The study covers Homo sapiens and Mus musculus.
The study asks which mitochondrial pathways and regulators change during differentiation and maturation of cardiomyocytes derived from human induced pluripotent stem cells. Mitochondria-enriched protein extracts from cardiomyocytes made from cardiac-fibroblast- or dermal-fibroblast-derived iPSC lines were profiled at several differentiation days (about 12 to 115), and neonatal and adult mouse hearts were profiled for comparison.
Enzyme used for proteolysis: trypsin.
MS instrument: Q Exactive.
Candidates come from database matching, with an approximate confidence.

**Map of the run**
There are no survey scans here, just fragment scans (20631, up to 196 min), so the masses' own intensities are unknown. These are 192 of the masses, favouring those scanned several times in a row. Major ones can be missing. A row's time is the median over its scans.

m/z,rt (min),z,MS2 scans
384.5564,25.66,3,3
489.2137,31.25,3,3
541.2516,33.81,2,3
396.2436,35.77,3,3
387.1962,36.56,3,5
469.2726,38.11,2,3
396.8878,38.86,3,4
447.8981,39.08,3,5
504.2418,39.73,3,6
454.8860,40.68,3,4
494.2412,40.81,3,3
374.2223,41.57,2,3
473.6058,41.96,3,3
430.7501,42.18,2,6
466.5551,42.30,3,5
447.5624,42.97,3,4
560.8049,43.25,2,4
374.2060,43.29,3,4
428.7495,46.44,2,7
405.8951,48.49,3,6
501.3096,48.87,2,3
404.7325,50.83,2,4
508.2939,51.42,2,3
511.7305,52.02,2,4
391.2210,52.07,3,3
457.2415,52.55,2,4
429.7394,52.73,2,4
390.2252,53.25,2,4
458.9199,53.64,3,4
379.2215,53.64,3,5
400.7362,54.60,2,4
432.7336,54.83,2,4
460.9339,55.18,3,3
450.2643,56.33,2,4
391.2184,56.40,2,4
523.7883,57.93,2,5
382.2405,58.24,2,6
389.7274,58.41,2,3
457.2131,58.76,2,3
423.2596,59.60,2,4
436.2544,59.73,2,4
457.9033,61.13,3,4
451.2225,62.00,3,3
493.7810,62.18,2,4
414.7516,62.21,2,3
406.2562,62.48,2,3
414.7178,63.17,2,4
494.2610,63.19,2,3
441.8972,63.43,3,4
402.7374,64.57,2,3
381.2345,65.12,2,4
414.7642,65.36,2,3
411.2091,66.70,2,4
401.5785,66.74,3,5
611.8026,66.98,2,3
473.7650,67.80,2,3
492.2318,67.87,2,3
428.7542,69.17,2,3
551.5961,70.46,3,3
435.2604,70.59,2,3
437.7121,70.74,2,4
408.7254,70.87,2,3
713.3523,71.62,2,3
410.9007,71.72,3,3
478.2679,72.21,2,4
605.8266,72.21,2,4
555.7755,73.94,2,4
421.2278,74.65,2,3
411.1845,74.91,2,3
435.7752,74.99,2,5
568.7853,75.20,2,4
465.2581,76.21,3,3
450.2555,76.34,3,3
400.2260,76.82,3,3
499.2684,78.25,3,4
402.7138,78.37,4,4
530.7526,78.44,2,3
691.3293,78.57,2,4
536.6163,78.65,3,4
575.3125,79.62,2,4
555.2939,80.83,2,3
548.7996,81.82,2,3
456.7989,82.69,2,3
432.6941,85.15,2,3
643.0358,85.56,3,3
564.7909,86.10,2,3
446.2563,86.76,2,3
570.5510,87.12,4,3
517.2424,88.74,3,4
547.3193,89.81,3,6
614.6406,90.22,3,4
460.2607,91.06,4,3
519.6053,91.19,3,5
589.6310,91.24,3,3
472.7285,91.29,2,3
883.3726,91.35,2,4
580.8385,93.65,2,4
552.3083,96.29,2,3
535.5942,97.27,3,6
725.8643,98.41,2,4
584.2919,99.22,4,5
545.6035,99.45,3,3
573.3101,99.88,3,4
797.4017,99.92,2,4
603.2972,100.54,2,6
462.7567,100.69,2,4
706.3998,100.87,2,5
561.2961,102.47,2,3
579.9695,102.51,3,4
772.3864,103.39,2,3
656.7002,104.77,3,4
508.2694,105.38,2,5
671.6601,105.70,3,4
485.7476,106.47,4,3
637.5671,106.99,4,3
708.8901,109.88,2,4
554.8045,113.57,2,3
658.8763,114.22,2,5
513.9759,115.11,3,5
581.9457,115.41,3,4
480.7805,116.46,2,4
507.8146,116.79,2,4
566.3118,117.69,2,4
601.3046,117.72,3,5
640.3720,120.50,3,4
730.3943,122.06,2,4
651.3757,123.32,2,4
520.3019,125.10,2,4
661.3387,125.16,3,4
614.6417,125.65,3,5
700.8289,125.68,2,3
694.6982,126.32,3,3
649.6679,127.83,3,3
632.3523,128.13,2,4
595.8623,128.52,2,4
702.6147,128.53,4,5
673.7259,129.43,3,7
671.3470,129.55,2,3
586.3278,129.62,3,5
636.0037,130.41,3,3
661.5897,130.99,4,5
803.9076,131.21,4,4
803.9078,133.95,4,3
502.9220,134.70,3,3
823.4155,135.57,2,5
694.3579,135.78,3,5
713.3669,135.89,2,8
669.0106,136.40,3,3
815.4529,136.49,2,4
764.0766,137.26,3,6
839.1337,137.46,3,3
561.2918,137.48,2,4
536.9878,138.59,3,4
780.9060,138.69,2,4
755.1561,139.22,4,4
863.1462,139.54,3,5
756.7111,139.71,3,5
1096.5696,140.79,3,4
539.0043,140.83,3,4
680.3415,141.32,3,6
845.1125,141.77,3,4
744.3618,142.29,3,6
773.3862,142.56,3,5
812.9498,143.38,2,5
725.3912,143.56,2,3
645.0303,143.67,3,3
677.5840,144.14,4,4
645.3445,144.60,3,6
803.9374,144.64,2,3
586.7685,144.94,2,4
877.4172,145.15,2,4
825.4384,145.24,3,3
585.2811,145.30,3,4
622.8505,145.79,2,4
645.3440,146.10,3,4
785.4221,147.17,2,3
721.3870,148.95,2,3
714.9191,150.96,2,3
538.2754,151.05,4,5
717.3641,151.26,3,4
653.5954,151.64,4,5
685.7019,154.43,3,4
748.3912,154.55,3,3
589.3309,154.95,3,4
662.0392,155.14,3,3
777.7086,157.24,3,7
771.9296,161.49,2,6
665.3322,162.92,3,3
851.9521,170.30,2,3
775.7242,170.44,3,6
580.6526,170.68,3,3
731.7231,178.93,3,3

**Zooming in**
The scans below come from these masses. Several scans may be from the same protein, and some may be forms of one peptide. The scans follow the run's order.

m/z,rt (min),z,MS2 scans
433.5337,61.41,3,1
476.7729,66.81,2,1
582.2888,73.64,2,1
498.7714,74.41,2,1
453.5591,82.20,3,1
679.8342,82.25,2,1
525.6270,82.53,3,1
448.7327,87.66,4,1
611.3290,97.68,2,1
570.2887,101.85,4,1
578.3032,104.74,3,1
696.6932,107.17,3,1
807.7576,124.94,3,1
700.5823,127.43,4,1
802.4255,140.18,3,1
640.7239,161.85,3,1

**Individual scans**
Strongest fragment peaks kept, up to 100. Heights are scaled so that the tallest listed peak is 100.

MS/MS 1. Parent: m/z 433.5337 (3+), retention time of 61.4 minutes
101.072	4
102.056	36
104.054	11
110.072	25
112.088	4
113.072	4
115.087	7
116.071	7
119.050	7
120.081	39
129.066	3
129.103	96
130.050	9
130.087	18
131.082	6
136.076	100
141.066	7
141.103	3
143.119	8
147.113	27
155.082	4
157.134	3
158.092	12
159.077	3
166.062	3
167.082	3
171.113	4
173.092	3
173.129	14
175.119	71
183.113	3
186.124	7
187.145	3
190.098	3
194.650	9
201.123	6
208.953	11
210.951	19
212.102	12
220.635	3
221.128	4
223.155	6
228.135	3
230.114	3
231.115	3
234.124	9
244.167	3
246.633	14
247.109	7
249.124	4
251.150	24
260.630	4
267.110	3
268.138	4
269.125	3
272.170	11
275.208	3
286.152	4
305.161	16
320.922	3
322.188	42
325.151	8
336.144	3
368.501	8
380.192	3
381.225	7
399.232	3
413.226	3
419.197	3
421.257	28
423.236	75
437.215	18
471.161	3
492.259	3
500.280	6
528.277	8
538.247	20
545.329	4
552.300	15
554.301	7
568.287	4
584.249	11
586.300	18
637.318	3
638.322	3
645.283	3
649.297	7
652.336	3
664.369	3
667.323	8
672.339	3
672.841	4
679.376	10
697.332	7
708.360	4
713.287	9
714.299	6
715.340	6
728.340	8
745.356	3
Peak identities: 175.119 is y1 +R, 322.188 is y2 +F, 423.236 is y3 +T, 586.300 is y4 +Y, 715.340 is y5 +E, 251.150 is b2 +LH, 380.192 is b3 +E, 437.215 is b4 +G, 584.249 is b5 +M[Oxidation], 713.287 is b6 +E, 158.092 is y1-17, 305.161 is y2-17, 568.287 is y4-18, 697.332 is y5-18, 649.297 is b6-64, 223.155 is a2, 221.128 is int. TF-28, 231.115 is int. TF-18, 249.124 is int. TF, 267.110 is int. HE, 102.056 is immonium E, 104.054 is immonium M, 110.072 is immonium H, 112.088 is immonium R-17, 120.081 is immonium F, 136.076 is immonium Y
Sequence: LHEGM[Oxidation]EYTFR (confidence 99%)

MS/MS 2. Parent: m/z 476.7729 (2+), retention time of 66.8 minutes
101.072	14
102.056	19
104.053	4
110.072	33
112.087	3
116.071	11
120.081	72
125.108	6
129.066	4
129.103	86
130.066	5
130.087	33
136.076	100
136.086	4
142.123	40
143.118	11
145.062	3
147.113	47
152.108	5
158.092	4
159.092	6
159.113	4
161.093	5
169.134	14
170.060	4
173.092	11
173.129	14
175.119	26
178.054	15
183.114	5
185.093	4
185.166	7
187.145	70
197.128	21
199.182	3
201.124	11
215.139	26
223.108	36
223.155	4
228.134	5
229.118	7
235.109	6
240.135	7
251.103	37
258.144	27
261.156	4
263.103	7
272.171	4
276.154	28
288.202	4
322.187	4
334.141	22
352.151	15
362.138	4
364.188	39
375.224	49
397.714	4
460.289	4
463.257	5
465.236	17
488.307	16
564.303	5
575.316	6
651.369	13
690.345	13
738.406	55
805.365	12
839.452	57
Peak identities: 147.113 is y1 +K, 276.154 is y2 +E, 375.224 is y3 +V, 488.307 is y4 +I, 651.369 is y5 +Y, 738.406 is y6 +S, 839.452 is y7 +T, 215.139 is b2 +IT, 465.236 is b4 +SY, 129.103 is y1-18, 130.087 is y1-17, 258.144 is y2-18, 197.128 is b2-18, 187.145 is a2, 201.124 is int. VE-28, 223.108 is int. SY-28, 229.118 is int. VE, 251.103 is int. SY, 334.141 is int. TSY-18, 352.151 is int. TSY, 364.188 is int. SYI, 463.257 is int. SYIV, 102.056 is immonium E, 136.076 is immonium Y
Sequence: ITSYIVEK (confidence 99%)

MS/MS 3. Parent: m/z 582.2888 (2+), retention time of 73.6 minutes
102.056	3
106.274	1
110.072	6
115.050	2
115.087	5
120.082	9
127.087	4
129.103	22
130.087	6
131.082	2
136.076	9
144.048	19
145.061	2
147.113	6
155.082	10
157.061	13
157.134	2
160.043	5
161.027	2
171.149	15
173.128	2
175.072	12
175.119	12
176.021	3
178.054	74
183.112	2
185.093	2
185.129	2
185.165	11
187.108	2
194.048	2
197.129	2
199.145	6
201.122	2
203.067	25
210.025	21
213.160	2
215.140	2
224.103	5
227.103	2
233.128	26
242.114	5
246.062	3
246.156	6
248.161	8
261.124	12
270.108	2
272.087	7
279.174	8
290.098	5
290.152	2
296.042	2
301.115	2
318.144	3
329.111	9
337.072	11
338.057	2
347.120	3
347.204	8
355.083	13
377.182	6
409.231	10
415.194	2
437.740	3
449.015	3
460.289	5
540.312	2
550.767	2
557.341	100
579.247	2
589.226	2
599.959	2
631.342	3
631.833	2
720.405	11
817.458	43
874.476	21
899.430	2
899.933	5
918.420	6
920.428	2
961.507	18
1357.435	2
Peak identities: 175.119 is y1 +R, 246.156 is y2 +A, 347.204 is y3 +T, 460.289 is y4 +L, 557.341 is y5 +P, 279.174 is y5^2, 720.405 is y6 +Y, 817.458 is y7 +P, 409.231 is y7^2, 874.476 is y8 +G, 437.740 is y8^2, 961.507 is y9 +S, 203.067 is b2 +SD, 290.098 is b3 +S, 347.120 is b4 +G, 918.420 is b9, 540.312 is y5-17, 272.087 is b3-18, 329.111 is b4-18, 589.226 is b6-18, 175.072 is a2, 127.087 is int. GP-28, 145.061 is int. SG, 155.082 is int. GP, 197.129 is int. LT-18, 215.140 is int. LT, 224.103 is int. SGP-18, 233.128 is int. PY-28, 242.114 is int. SGP, 261.124 is int. PY, 318.144 is int. GPY, 136.076 is immonium Y
Sequence: SDSGPYPLTAR (confidence 99%)

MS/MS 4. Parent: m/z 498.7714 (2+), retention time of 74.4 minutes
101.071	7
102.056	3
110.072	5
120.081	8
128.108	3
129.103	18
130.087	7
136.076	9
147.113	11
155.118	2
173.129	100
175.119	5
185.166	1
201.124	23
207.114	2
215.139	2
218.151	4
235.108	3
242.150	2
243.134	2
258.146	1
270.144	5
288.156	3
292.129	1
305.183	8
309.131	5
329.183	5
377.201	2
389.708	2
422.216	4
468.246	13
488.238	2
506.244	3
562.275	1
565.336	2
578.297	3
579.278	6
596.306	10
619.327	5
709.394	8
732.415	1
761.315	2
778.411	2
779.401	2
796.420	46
Peak identities: 147.113 is y1 +K, 218.151 is y2 +A, 305.183 is y3 +S, 468.246 is y4 +Y, 596.306 is y5 +Q, 709.394 is y6 +L, 796.420 is y7 +S, 201.124 is b2 +SL, 288.156 is b3 +S, 779.401 is b7, 129.103 is y1-18, 130.087 is y1-17, 578.297 is y5-18, 579.278 is y5-17, 778.411 is y7-18, 389.708 is y7-18^2, 270.144 is b3-18, 173.129 is a2, 242.150 is int. LQ, 292.129 is int. QY, 329.183 is int. SLQ, 101.071 is immonium Q, 136.076 is immonium Y
Sequence: SLSLQYSAK (confidence 99%)

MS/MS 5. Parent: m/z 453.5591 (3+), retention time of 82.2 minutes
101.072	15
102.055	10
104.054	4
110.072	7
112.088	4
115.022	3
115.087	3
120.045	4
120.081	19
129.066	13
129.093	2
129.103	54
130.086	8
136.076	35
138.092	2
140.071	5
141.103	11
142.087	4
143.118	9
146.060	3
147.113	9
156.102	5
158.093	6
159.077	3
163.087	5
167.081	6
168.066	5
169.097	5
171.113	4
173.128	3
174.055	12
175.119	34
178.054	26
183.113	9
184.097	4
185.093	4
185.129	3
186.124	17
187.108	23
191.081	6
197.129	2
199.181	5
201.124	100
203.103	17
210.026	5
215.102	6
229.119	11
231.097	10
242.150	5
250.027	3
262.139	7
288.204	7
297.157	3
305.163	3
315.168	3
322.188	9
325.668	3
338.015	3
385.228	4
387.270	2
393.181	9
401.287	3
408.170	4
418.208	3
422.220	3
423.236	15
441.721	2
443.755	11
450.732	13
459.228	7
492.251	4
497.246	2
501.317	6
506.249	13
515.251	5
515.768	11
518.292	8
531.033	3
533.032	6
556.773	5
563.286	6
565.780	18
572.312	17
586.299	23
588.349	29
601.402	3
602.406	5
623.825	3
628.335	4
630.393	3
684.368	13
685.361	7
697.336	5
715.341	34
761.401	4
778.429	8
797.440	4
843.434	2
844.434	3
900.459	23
Peak identities: 175.119 is y1 +R, 322.188 is y2 +F, 423.236 is y3 +T, 586.299 is y4 +Y, 715.341 is y5 +E, 843.434 is y6 +K, 422.220 is y6^2, 900.459 is y7 +G, 450.732 is y7^2, 515.251 is y8^2 +E, 565.780 is y9^2 +T, 229.119 is b2 +DL, 158.093 is y1-17, 305.163 is y2-17, 697.336 is y5-18, 506.249 is y8-18^2, 556.773 is y9-18^2, 201.124 is a2, 297.157 is int. EGK-18, 315.168 is int. EGK, 102.055 is immonium E, 112.088 is immonium R-17, 120.081 is immonium F, 136.076 is immonium Y
Sequence: DLTEGKEYTFR (confidence 99%)

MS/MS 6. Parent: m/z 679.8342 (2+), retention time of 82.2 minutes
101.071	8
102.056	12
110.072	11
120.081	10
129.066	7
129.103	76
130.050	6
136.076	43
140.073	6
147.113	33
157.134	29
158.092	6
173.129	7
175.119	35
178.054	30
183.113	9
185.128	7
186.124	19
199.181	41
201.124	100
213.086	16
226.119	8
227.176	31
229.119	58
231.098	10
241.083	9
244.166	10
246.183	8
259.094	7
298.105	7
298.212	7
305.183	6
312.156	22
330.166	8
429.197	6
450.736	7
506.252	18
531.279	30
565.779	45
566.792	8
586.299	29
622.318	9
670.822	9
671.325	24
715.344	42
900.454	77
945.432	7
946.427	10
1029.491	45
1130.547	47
Same neutral mass as scan 5, at another charge and at about the same time. Shared peaks include that scan's b2, y1, y4, y5, y7, y7^2 and y9^2.
Peak identities: 175.119 is y1 +R, 586.299 is y4 +YTF, 715.344 is y5 +E, 900.454 is y7 +GK, 450.736 is y7^2, 1029.491 is y8 +E, 1130.547 is y9 +T, 565.779 is y9^2, 622.318 is y10^2 +L, 229.119 is b2 +DL, 330.166 is b3 +T, 158.092 is y1-17, 506.252 is y8-18^2, 312.156 is b3-18, 201.124 is a2, 670.822 is p-18^2, 671.325 is p-17^2, 186.124 is int. GK, 213.086 is int. TE-18, 231.098 is int. TE, 102.056 is immonium E, 120.081 is immonium F, 136.076 is immonium Y
Sequence: DLTEGKEYTFR (confidence 99%)

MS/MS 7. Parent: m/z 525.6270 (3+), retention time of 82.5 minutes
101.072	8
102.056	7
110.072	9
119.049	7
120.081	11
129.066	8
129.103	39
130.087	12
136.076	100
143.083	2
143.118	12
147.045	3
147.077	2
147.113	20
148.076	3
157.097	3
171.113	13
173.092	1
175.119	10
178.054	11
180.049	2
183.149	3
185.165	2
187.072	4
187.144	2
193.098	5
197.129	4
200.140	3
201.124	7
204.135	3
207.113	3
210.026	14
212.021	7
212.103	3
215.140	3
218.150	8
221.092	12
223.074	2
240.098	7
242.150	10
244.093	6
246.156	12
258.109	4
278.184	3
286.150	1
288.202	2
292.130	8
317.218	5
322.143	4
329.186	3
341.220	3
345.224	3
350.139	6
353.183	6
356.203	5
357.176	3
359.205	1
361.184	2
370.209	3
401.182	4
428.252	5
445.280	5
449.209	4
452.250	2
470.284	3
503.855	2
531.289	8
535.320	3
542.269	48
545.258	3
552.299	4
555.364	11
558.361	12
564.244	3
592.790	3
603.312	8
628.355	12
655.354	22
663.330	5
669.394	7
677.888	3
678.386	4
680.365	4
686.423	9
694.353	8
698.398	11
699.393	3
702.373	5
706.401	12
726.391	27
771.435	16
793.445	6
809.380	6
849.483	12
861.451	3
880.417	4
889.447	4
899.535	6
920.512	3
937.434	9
Peak identities: 175.119 is y1 +R, 246.156 is y2 +A, 345.224 is y3 +V, 555.364 is y5 +PI, 278.184 is y5^2, 771.435 is y7 +SE, 899.535 is y8 +K, 535.320 is y10^2 +GL, 628.355 is y12^2 +GE, 677.888 is y13^2 +V, 706.401 is y14^2 +G, 221.092 is b2 +YG, 193.098 is a2, 244.093 is int. GEG, 357.176 is int. GEGL, 428.252 is int. EGLK, 102.056 is immonium E, 136.076 is immonium Y, 678.386 is y13^2 iso1
Sequence: YGVGEGLKSEPIVAR (confidence 90%)
Likely co-fragmented peptide: RAQADLAYQLQVAK, charge 3, m/z 525.63; its peaks: 147.113 is y1, 218.150 is y2, 317.218 is y3, 356.203 is b3, 445.280 is y4, 542.269 is b5, 558.361 is y5, 655.354 is b6, 686.423 is y6, 726.391 is b7, 849.483 is y7

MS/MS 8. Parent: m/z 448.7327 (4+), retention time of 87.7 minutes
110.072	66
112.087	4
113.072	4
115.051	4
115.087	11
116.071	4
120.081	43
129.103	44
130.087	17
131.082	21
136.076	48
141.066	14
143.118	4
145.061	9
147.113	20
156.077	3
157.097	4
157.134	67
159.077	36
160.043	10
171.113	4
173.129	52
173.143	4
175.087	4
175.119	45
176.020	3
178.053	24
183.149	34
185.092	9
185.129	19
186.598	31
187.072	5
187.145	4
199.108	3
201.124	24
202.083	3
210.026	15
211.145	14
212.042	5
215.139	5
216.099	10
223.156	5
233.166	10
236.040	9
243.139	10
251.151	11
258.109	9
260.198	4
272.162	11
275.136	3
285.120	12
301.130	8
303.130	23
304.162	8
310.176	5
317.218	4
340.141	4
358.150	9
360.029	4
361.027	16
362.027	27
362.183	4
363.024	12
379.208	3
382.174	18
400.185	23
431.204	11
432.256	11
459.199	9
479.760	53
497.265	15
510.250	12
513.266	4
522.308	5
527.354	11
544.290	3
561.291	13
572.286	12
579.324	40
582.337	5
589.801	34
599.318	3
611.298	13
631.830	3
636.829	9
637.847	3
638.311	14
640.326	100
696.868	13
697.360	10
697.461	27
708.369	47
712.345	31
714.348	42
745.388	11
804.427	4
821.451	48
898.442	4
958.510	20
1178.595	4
Peak identities: 175.119 is y1 +R, 304.162 is y2 +E, 432.256 is y3 +K, 579.324 is y4 +F, 708.369 is y5 +E, 821.451 is y6 +L, 958.510 is y7 +H, 479.760 is y7^2, 561.291 is y8^2 +Y, 1178.595 is y9 +G, 589.801 is y9^2, 640.326 is y10^2 +T, 696.868 is y11^2 +I, 745.388 is y12^2 +P, 497.265 is y12^3, 159.077 is b2 +TG, 216.099 is b3 +G, 303.130 is b4 +S, 400.185 is b5 +P, 513.266 is b6 +I, 804.427 is y6-17, 141.066 is b2-18, 285.120 is b4-18, 382.174 is b5-18, 131.082 is a2, 275.136 is a4, 115.051 is int. GG, 145.061 is int. GS, 157.097 is int. SP-28, 183.149 is int. PI-28, 185.092 is int. SP, 187.145 is int. IT-28, 202.083 is int. GGS, 211.145 is int. PI, 215.139 is int. IT, 223.156 is int. HL-28, 251.151 is int. HL, 301.130 is int. YH, 358.150 is int. GYH, 459.199 is int. TGYH, 110.072 is immonium H, 112.087 is immonium R-17, 120.081 is immonium F, 136.076 is immonium Y
Sequence: TGGSPITGYHLEFKER (confidence 50%); alternatively TGGSPITGYHIEFKER (confidence 50%)
These differ only by I and L, which have the same mass.
Likely co-fragmented peptide: SLAVPIVAK, charge 2, m/z 449.29; its peaks: 147.113 is y1, 201.124 is b2, 272.162 is b3, 317.218 is y3, 527.354 is y5, 697.461 is y7

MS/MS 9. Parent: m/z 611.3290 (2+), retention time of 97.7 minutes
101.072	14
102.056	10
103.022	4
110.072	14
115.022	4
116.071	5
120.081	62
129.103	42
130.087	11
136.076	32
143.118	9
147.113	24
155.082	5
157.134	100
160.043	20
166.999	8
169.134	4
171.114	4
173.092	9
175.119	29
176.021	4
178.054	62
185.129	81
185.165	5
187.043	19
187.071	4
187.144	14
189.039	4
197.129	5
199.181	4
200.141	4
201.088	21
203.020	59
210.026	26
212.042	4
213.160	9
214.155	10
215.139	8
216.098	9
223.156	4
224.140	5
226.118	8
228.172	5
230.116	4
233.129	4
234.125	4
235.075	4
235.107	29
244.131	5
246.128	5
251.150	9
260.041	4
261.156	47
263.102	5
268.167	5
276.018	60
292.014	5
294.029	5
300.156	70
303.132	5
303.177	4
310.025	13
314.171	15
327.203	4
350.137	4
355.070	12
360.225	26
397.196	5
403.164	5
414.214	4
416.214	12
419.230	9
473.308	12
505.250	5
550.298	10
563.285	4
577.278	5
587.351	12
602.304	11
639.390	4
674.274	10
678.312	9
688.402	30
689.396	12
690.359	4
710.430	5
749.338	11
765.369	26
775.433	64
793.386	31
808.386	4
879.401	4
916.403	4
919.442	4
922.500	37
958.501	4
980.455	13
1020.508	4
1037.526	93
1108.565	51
Peak identities: 147.113 is y1 +K, 261.156 is y2 +N, 360.225 is y3 +V, 473.308 is y4 +L, 587.351 is y5 +N, 688.402 is y6 +T, 775.433 is y7 +S, 922.500 is y8 +F, 1037.526 is y9 +D, 1108.565 is y10 +A, 185.129 is b2 +IA, 300.156 is b3 +D, 129.103 is y1-18, 130.087 is y1-17, 244.131 is y2-17, 1020.508 is y9-17, 157.134 is a2, 185.165 is int. LV-28, 187.071 is int. AD, 213.160 is int. LV, 216.098 is int. TN, 235.107 is int. FS, 263.102 is int. DF, 303.132 is int. STN, 327.203 is int. NLV, 350.137 is int. DFS, 416.214 is int. STNL, 120.081 is immonium F
Sequence: IADFSTNLVNK (confidence 99%)

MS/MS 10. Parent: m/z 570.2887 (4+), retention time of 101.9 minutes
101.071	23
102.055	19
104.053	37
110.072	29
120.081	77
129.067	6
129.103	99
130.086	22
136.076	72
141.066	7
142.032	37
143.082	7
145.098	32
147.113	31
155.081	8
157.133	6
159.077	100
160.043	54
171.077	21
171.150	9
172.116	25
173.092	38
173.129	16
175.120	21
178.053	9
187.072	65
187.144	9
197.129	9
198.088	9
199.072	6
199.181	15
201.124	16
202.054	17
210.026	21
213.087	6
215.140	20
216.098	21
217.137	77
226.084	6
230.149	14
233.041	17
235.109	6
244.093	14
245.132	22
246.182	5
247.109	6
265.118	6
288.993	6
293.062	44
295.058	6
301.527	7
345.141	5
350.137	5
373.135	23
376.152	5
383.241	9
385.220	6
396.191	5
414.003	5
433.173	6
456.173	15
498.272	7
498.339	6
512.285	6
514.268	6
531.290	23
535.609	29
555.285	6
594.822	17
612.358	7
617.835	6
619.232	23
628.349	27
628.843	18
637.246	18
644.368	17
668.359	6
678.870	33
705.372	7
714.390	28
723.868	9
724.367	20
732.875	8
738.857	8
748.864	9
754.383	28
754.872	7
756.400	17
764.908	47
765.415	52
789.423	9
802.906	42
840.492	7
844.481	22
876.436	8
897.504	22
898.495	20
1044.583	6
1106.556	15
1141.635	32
Peak identities: 147.113 is y1 +K, 246.182 is y2 +V, 383.241 is y3 +H, 512.285 is y4 +E, 840.492 is y7 +TKV, 897.504 is y8 +G, 1044.583 is y9 +F, 1141.635 is y10 +P, 628.349 is y11^2 +N, 678.870 is y12^2 +T, 714.390 is y13^2 +A, 764.908 is y14^2 +T, 187.072 is b2 +DA, 244.093 is b3 +G, 373.135 is b4 +E, 637.246 is b6 +YT, 129.103 is y1-18, 130.086 is y1-17, 705.372 is y13-18^2, 756.400 is y14-17^2, 226.084 is b3-18, 619.232 is b6-18, 159.077 is a2, 216.098 is a3, 345.141 is a4, 350.137 is int. GEY, 531.290 is int. PFGTK, 102.055 is immonium E, 110.072 is immonium H, 120.081 is immonium F, 136.076 is immonium Y, 765.415 is y14^2 iso1
Sequence: DAGEYTITATNPFGTKVEHVK (confidence 99%)

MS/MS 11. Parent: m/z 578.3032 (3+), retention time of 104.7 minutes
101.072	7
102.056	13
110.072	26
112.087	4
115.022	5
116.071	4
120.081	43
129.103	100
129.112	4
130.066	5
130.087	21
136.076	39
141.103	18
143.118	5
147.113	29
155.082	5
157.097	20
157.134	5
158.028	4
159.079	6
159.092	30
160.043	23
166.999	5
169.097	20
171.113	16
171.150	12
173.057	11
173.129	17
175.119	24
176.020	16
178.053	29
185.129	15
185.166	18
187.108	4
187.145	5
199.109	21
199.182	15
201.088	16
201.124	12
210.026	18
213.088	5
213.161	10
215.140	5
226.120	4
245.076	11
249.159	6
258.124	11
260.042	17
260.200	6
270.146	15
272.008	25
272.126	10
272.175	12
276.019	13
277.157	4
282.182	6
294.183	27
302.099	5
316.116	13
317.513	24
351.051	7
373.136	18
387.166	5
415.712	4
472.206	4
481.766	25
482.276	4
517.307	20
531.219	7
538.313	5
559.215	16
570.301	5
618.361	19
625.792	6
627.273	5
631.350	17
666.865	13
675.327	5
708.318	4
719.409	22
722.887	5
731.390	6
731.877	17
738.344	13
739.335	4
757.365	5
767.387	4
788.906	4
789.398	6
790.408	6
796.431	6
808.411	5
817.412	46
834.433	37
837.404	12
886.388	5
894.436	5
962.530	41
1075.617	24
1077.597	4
Peak identities: 175.119 is y1 +R, 517.307 is y5, 618.361 is y6 +T, 719.409 is y7 +T, 834.433 is y8 +D, 962.530 is y9 +K, 481.766 is y9^2, 1075.617 is y10 +I, 538.313 is y10^2, 631.350 is y11^2 +W, 666.865 is y12^2 +A, 731.390 is y13^2 +E, 788.906 is y14^2 +D, 817.412 is y15^2 +G, 157.097 is b2 +VG, 272.126 is b3 +D, 472.206 is b5 +EA, 722.887 is y13-17^2, 808.411 is y15-18^2, 129.103 is a2, 302.099 is int. GDE, 316.116 is int. DEA, 373.136 is int. GDEA, 387.166 is int. EAW, 102.056 is immonium E, 112.087 is immonium R-17, 159.092 is immonium W
Sequence: VGDEAWIKDTTGTALR (confidence 99%)

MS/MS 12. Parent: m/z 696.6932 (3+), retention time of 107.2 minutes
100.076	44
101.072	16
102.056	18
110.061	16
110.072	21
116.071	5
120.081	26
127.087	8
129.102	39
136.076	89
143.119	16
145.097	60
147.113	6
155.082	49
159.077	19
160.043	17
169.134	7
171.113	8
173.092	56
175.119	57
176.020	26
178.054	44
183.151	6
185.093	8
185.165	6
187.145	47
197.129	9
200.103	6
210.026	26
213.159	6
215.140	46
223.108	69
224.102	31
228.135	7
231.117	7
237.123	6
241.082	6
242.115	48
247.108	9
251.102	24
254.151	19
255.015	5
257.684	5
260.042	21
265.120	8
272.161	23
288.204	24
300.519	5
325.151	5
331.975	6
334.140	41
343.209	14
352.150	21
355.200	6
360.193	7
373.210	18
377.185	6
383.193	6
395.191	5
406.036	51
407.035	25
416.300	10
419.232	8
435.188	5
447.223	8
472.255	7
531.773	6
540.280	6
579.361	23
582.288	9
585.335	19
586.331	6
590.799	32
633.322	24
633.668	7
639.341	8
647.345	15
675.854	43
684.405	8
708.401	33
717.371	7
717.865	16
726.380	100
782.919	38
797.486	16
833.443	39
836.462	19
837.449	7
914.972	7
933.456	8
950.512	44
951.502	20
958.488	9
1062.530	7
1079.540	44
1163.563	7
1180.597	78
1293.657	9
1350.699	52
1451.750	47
Peak identities: 175.119 is y1 +R, 288.204 is y2 +I, 416.300 is y3 +K, 579.361 is y4 +Y, 708.401 is y5 +E, 836.462 is y6 +Q, 950.512 is y7 +N, 1079.540 is y8 +E, 540.280 is y8^2, 1180.597 is y9 +T, 590.799 is y9^2, 1293.657 is y10 +L, 647.345 is y10^2, 1350.699 is y11 +G, 675.854 is y11^2, 1451.750 is y12 +T, 726.380 is y12^2, 782.919 is y13^2 +I, 833.443 is y14^2 +T, 914.972 is y15^2 +Y, 958.488 is y16^2 +S, 173.092 is b2 +AT, 1062.530 is y8-17, 531.773 is y8-17^2, 1163.563 is y9-17, 582.288 is y9-17^2, 717.371 is y12-18^2, 717.865 is y12-17^2, 155.082 is b2-18, 242.115 is b3-18, 145.097 is a2, 143.119 is int. GL-28, 159.077 is int. TG, 171.113 is int. GL, 187.145 is int. TI-28, 197.129 is int. TI-18, 215.140 is int. TI, 223.108 is int. SY-28, 237.123 is int. YT-28, 247.108 is int. YT-18, 251.102 is int. SY, 254.151 is int. ITG-18, 265.120 is int. YT, 272.161 is int. ITG, 334.140 is int. TSY-18, 352.150 is int. TSY, 373.210 is int. TITG, 101.072 is immonium Q, 102.056 is immonium E, 136.076 is immonium Y
Sequence: ATSYTITGLTENQEYKIR (confidence 99%)

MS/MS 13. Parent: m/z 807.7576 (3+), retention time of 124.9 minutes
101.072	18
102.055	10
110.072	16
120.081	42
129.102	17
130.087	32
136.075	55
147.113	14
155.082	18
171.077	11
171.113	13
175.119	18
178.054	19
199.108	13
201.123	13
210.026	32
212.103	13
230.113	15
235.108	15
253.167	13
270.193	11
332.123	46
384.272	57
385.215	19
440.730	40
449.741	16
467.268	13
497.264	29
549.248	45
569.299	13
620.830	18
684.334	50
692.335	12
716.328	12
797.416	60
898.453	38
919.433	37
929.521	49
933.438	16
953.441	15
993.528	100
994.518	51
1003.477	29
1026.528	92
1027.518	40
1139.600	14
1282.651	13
Peak identities: 147.113 is y1 +K, 993.528 is y9, 497.264 is y9^2, 1282.651 is y12 +TST, 385.215 is b3 +DIR, 569.299 is b5 +PS, 684.334 is b6 +D, 797.416 is b7 +I, 898.453 is b8 +T, 449.741 is b8^2, 1026.528 is b9 +Q, 1139.600 is b10 +I, 620.830 is b11^2 +T, 129.102 is y1-18, 130.087 is y1-17, 440.730 is b8-18^2, 201.123 is a2, 171.113 is int. TP-28, 199.108 is int. TP, 212.103 is int. TQ-18, 230.113 is int. TQ, 270.193 is int. IR, 101.072 is immonium Q
Sequence: DIRPSDITQITSTPTSSM[Oxidation]LTIK (confidence 90%)

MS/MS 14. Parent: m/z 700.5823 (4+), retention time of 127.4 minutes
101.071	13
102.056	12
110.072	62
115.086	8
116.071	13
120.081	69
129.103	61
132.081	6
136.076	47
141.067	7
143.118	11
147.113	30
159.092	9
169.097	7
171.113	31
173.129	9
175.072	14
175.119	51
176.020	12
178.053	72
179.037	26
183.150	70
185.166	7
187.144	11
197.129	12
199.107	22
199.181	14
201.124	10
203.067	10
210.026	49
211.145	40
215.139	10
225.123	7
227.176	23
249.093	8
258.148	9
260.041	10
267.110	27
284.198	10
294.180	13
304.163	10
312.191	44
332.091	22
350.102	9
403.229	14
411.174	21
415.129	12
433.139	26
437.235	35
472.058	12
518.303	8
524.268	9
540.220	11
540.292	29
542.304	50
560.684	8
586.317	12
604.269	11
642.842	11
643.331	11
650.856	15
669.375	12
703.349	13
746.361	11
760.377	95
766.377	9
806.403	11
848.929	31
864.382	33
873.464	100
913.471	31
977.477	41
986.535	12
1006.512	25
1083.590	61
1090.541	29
Peak identities: 175.119 is y1 +R, 304.163 is y2 +E, 403.229 is y3 +V, 540.292 is y4 +H, 703.349 is y5 +Y, 760.377 is y6 +G, 873.464 is y7 +L, 437.235 is y7^2, 986.535 is y8 +I, 1083.590 is y9 +P, 542.304 is y9^2, 642.842 is y12^2 +GGS, 848.929 is y16^2, 913.471 is y17^2 +E, 203.067 is b2 +DS, 350.102 is b3 +M[Oxidation], 332.091 is b3-18, 433.139 is b4-18, 175.072 is a2, 143.118 is int. LG-28, 171.113 is int. LG, 173.129 is int. IS-28, 183.150 is int. PL-28, 187.144 is int. TI-28, 197.129 is int. TI-18, 199.181 is int. IL-28, 201.124 is int. IS, 211.145 is int. PL, 215.139 is int. TI, 227.176 is int. IL, 249.093 is int. M[Oxidation]T, 267.110 is int. HE, 284.198 is int. ILG, 540.220 is int. SWHE, 102.056 is immonium E, 110.072 is immonium H, 136.076 is immonium Y, 159.092 is immonium W
Sequence: DSM[Oxidation]TISWHEPLSDGGSPILGYHVER (confidence 99%)

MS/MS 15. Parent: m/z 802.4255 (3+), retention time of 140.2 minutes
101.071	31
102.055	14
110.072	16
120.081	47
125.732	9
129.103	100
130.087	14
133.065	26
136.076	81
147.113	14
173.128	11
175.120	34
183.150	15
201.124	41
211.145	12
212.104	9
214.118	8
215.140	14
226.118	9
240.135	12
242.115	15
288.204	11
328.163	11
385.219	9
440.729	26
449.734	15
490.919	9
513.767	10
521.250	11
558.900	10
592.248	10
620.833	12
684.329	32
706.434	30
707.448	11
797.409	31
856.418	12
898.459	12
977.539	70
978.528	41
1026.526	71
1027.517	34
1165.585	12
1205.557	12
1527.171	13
Against scan 13, the neutral mass is about 16.00 Da lighter. Recurring here: scan 13's b3, b6, b7, b8, b8^2, b9, b11^2 and y1. Shifted by that mass: that scan's y9 to 977.539.
Peak identities: 147.113 is y1 +K, 977.539 is y9, 385.219 is b3 +DIR, 684.329 is b6 +PSD, 797.409 is b7 +I, 898.459 is b8 +T, 449.734 is b8^2, 1026.526 is b9 +Q, 513.767 is b9^2, 620.833 is b11^2 +IT, 129.103 is y1-18, 130.087 is y1-17, 440.729 is b8-18^2, 201.124 is a2, 101.071 is immonium Q
Sequence: DIRPSDITQITSTPTSSMLTIK (confidence 90%)

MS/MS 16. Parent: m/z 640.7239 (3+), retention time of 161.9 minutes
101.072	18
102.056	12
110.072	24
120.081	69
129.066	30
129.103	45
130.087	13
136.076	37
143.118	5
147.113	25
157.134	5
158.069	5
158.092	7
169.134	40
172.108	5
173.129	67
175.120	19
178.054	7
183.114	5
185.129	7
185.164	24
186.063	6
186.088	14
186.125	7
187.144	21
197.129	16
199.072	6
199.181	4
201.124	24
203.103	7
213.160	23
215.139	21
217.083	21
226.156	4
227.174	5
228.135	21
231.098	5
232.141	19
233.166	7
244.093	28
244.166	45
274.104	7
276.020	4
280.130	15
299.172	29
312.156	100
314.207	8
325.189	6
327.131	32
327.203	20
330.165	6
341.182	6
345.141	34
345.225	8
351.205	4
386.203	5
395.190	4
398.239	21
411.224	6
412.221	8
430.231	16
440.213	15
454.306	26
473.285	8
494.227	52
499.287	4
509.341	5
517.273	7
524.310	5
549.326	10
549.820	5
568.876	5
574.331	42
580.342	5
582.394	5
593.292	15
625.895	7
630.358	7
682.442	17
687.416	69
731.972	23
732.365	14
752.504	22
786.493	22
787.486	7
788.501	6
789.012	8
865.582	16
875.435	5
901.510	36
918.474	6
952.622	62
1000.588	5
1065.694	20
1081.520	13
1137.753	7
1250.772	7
Peak identities: 147.113 is y1 +K, 244.166 is y2 +P, 454.306 is y4 +PL, 582.394 is y5 +K, 752.504 is y7 +LG, 865.582 is y8 +I, 952.622 is y9 +S, 1065.694 is y10 +I, 568.876 is y11^2 +A, 1250.772 is y12 +N, 625.895 is y12^2, 682.442 is y13^2 +L, 731.972 is y14^2 +V, 129.066 is b2 +AG, 244.093 is b3 +D, 345.141 is b4 +T, 129.103 is y1-18, 130.087 is y1-17, 226.156 is y2-18, 327.131 is b4-18, 440.213 is b5-18, 101.072 is a2, 274.104 is int. GDT, 299.172 is int. LNA, 312.156 is int. DTI-18, 314.207 is int. TIV, 327.203 is int. VLN, 330.165 is int. DTI, 386.203 is int. NAIS, 398.239 is int. VLNA
Sequence: AGDTIVLNAISILGKPLPK (confidence 99%)

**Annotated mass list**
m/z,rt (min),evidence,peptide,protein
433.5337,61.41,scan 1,LHEGM[Oxidation]EYTFR,TTN
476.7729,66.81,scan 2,ITSYIVEK,TTN
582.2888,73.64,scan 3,SDSGPYPLTAR,TTN
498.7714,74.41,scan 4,SLSLQYSAK,TTN
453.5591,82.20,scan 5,DLTEGKEYTFR,TTN
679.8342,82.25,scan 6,DLTEGKEYTFR,TTN
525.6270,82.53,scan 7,YGVGEGLKSEPIVAR,TTN
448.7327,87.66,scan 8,TGGSPITGYHLEFKER (I or L uncertain),TTN
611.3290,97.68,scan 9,IADFSTNLVNK,TTN
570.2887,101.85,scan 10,DAGEYTITATNPFGTKVEHVK,TTN
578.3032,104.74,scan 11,VGDEAWIKDTTGTALR,TTN
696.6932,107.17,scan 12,ATSYTITGLTENQEYKIR,TTN
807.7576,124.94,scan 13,DIRPSDITQITSTPTSSM[Oxidation]LTIK,TTN
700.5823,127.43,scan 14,DSM[Oxidation]TISWHEPLSDGGSPILGYHVER,TTN
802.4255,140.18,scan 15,DIRPSDITQITSTPTSSMLTIK,TTN
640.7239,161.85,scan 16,AGDTIVLNAISILGKPLPK,TTN

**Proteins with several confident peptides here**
- Scans 1, 2, 3, 4, 5, 6, 7, 8, 9, 10, 11, 12, 13, 14, 15 and 16: 14 peptides of Titin (TTN, Q8WZ42). These scans cover residues 20862-20881, 21067-21076, 21083-21097, 21129-21144, 21319-21337, 21346-21367, 21373-21393, 21641-21656, 22058-22068, 22200-22224, 22315-22322, 22439-22449 and 22740-22757 of its 34350 residues.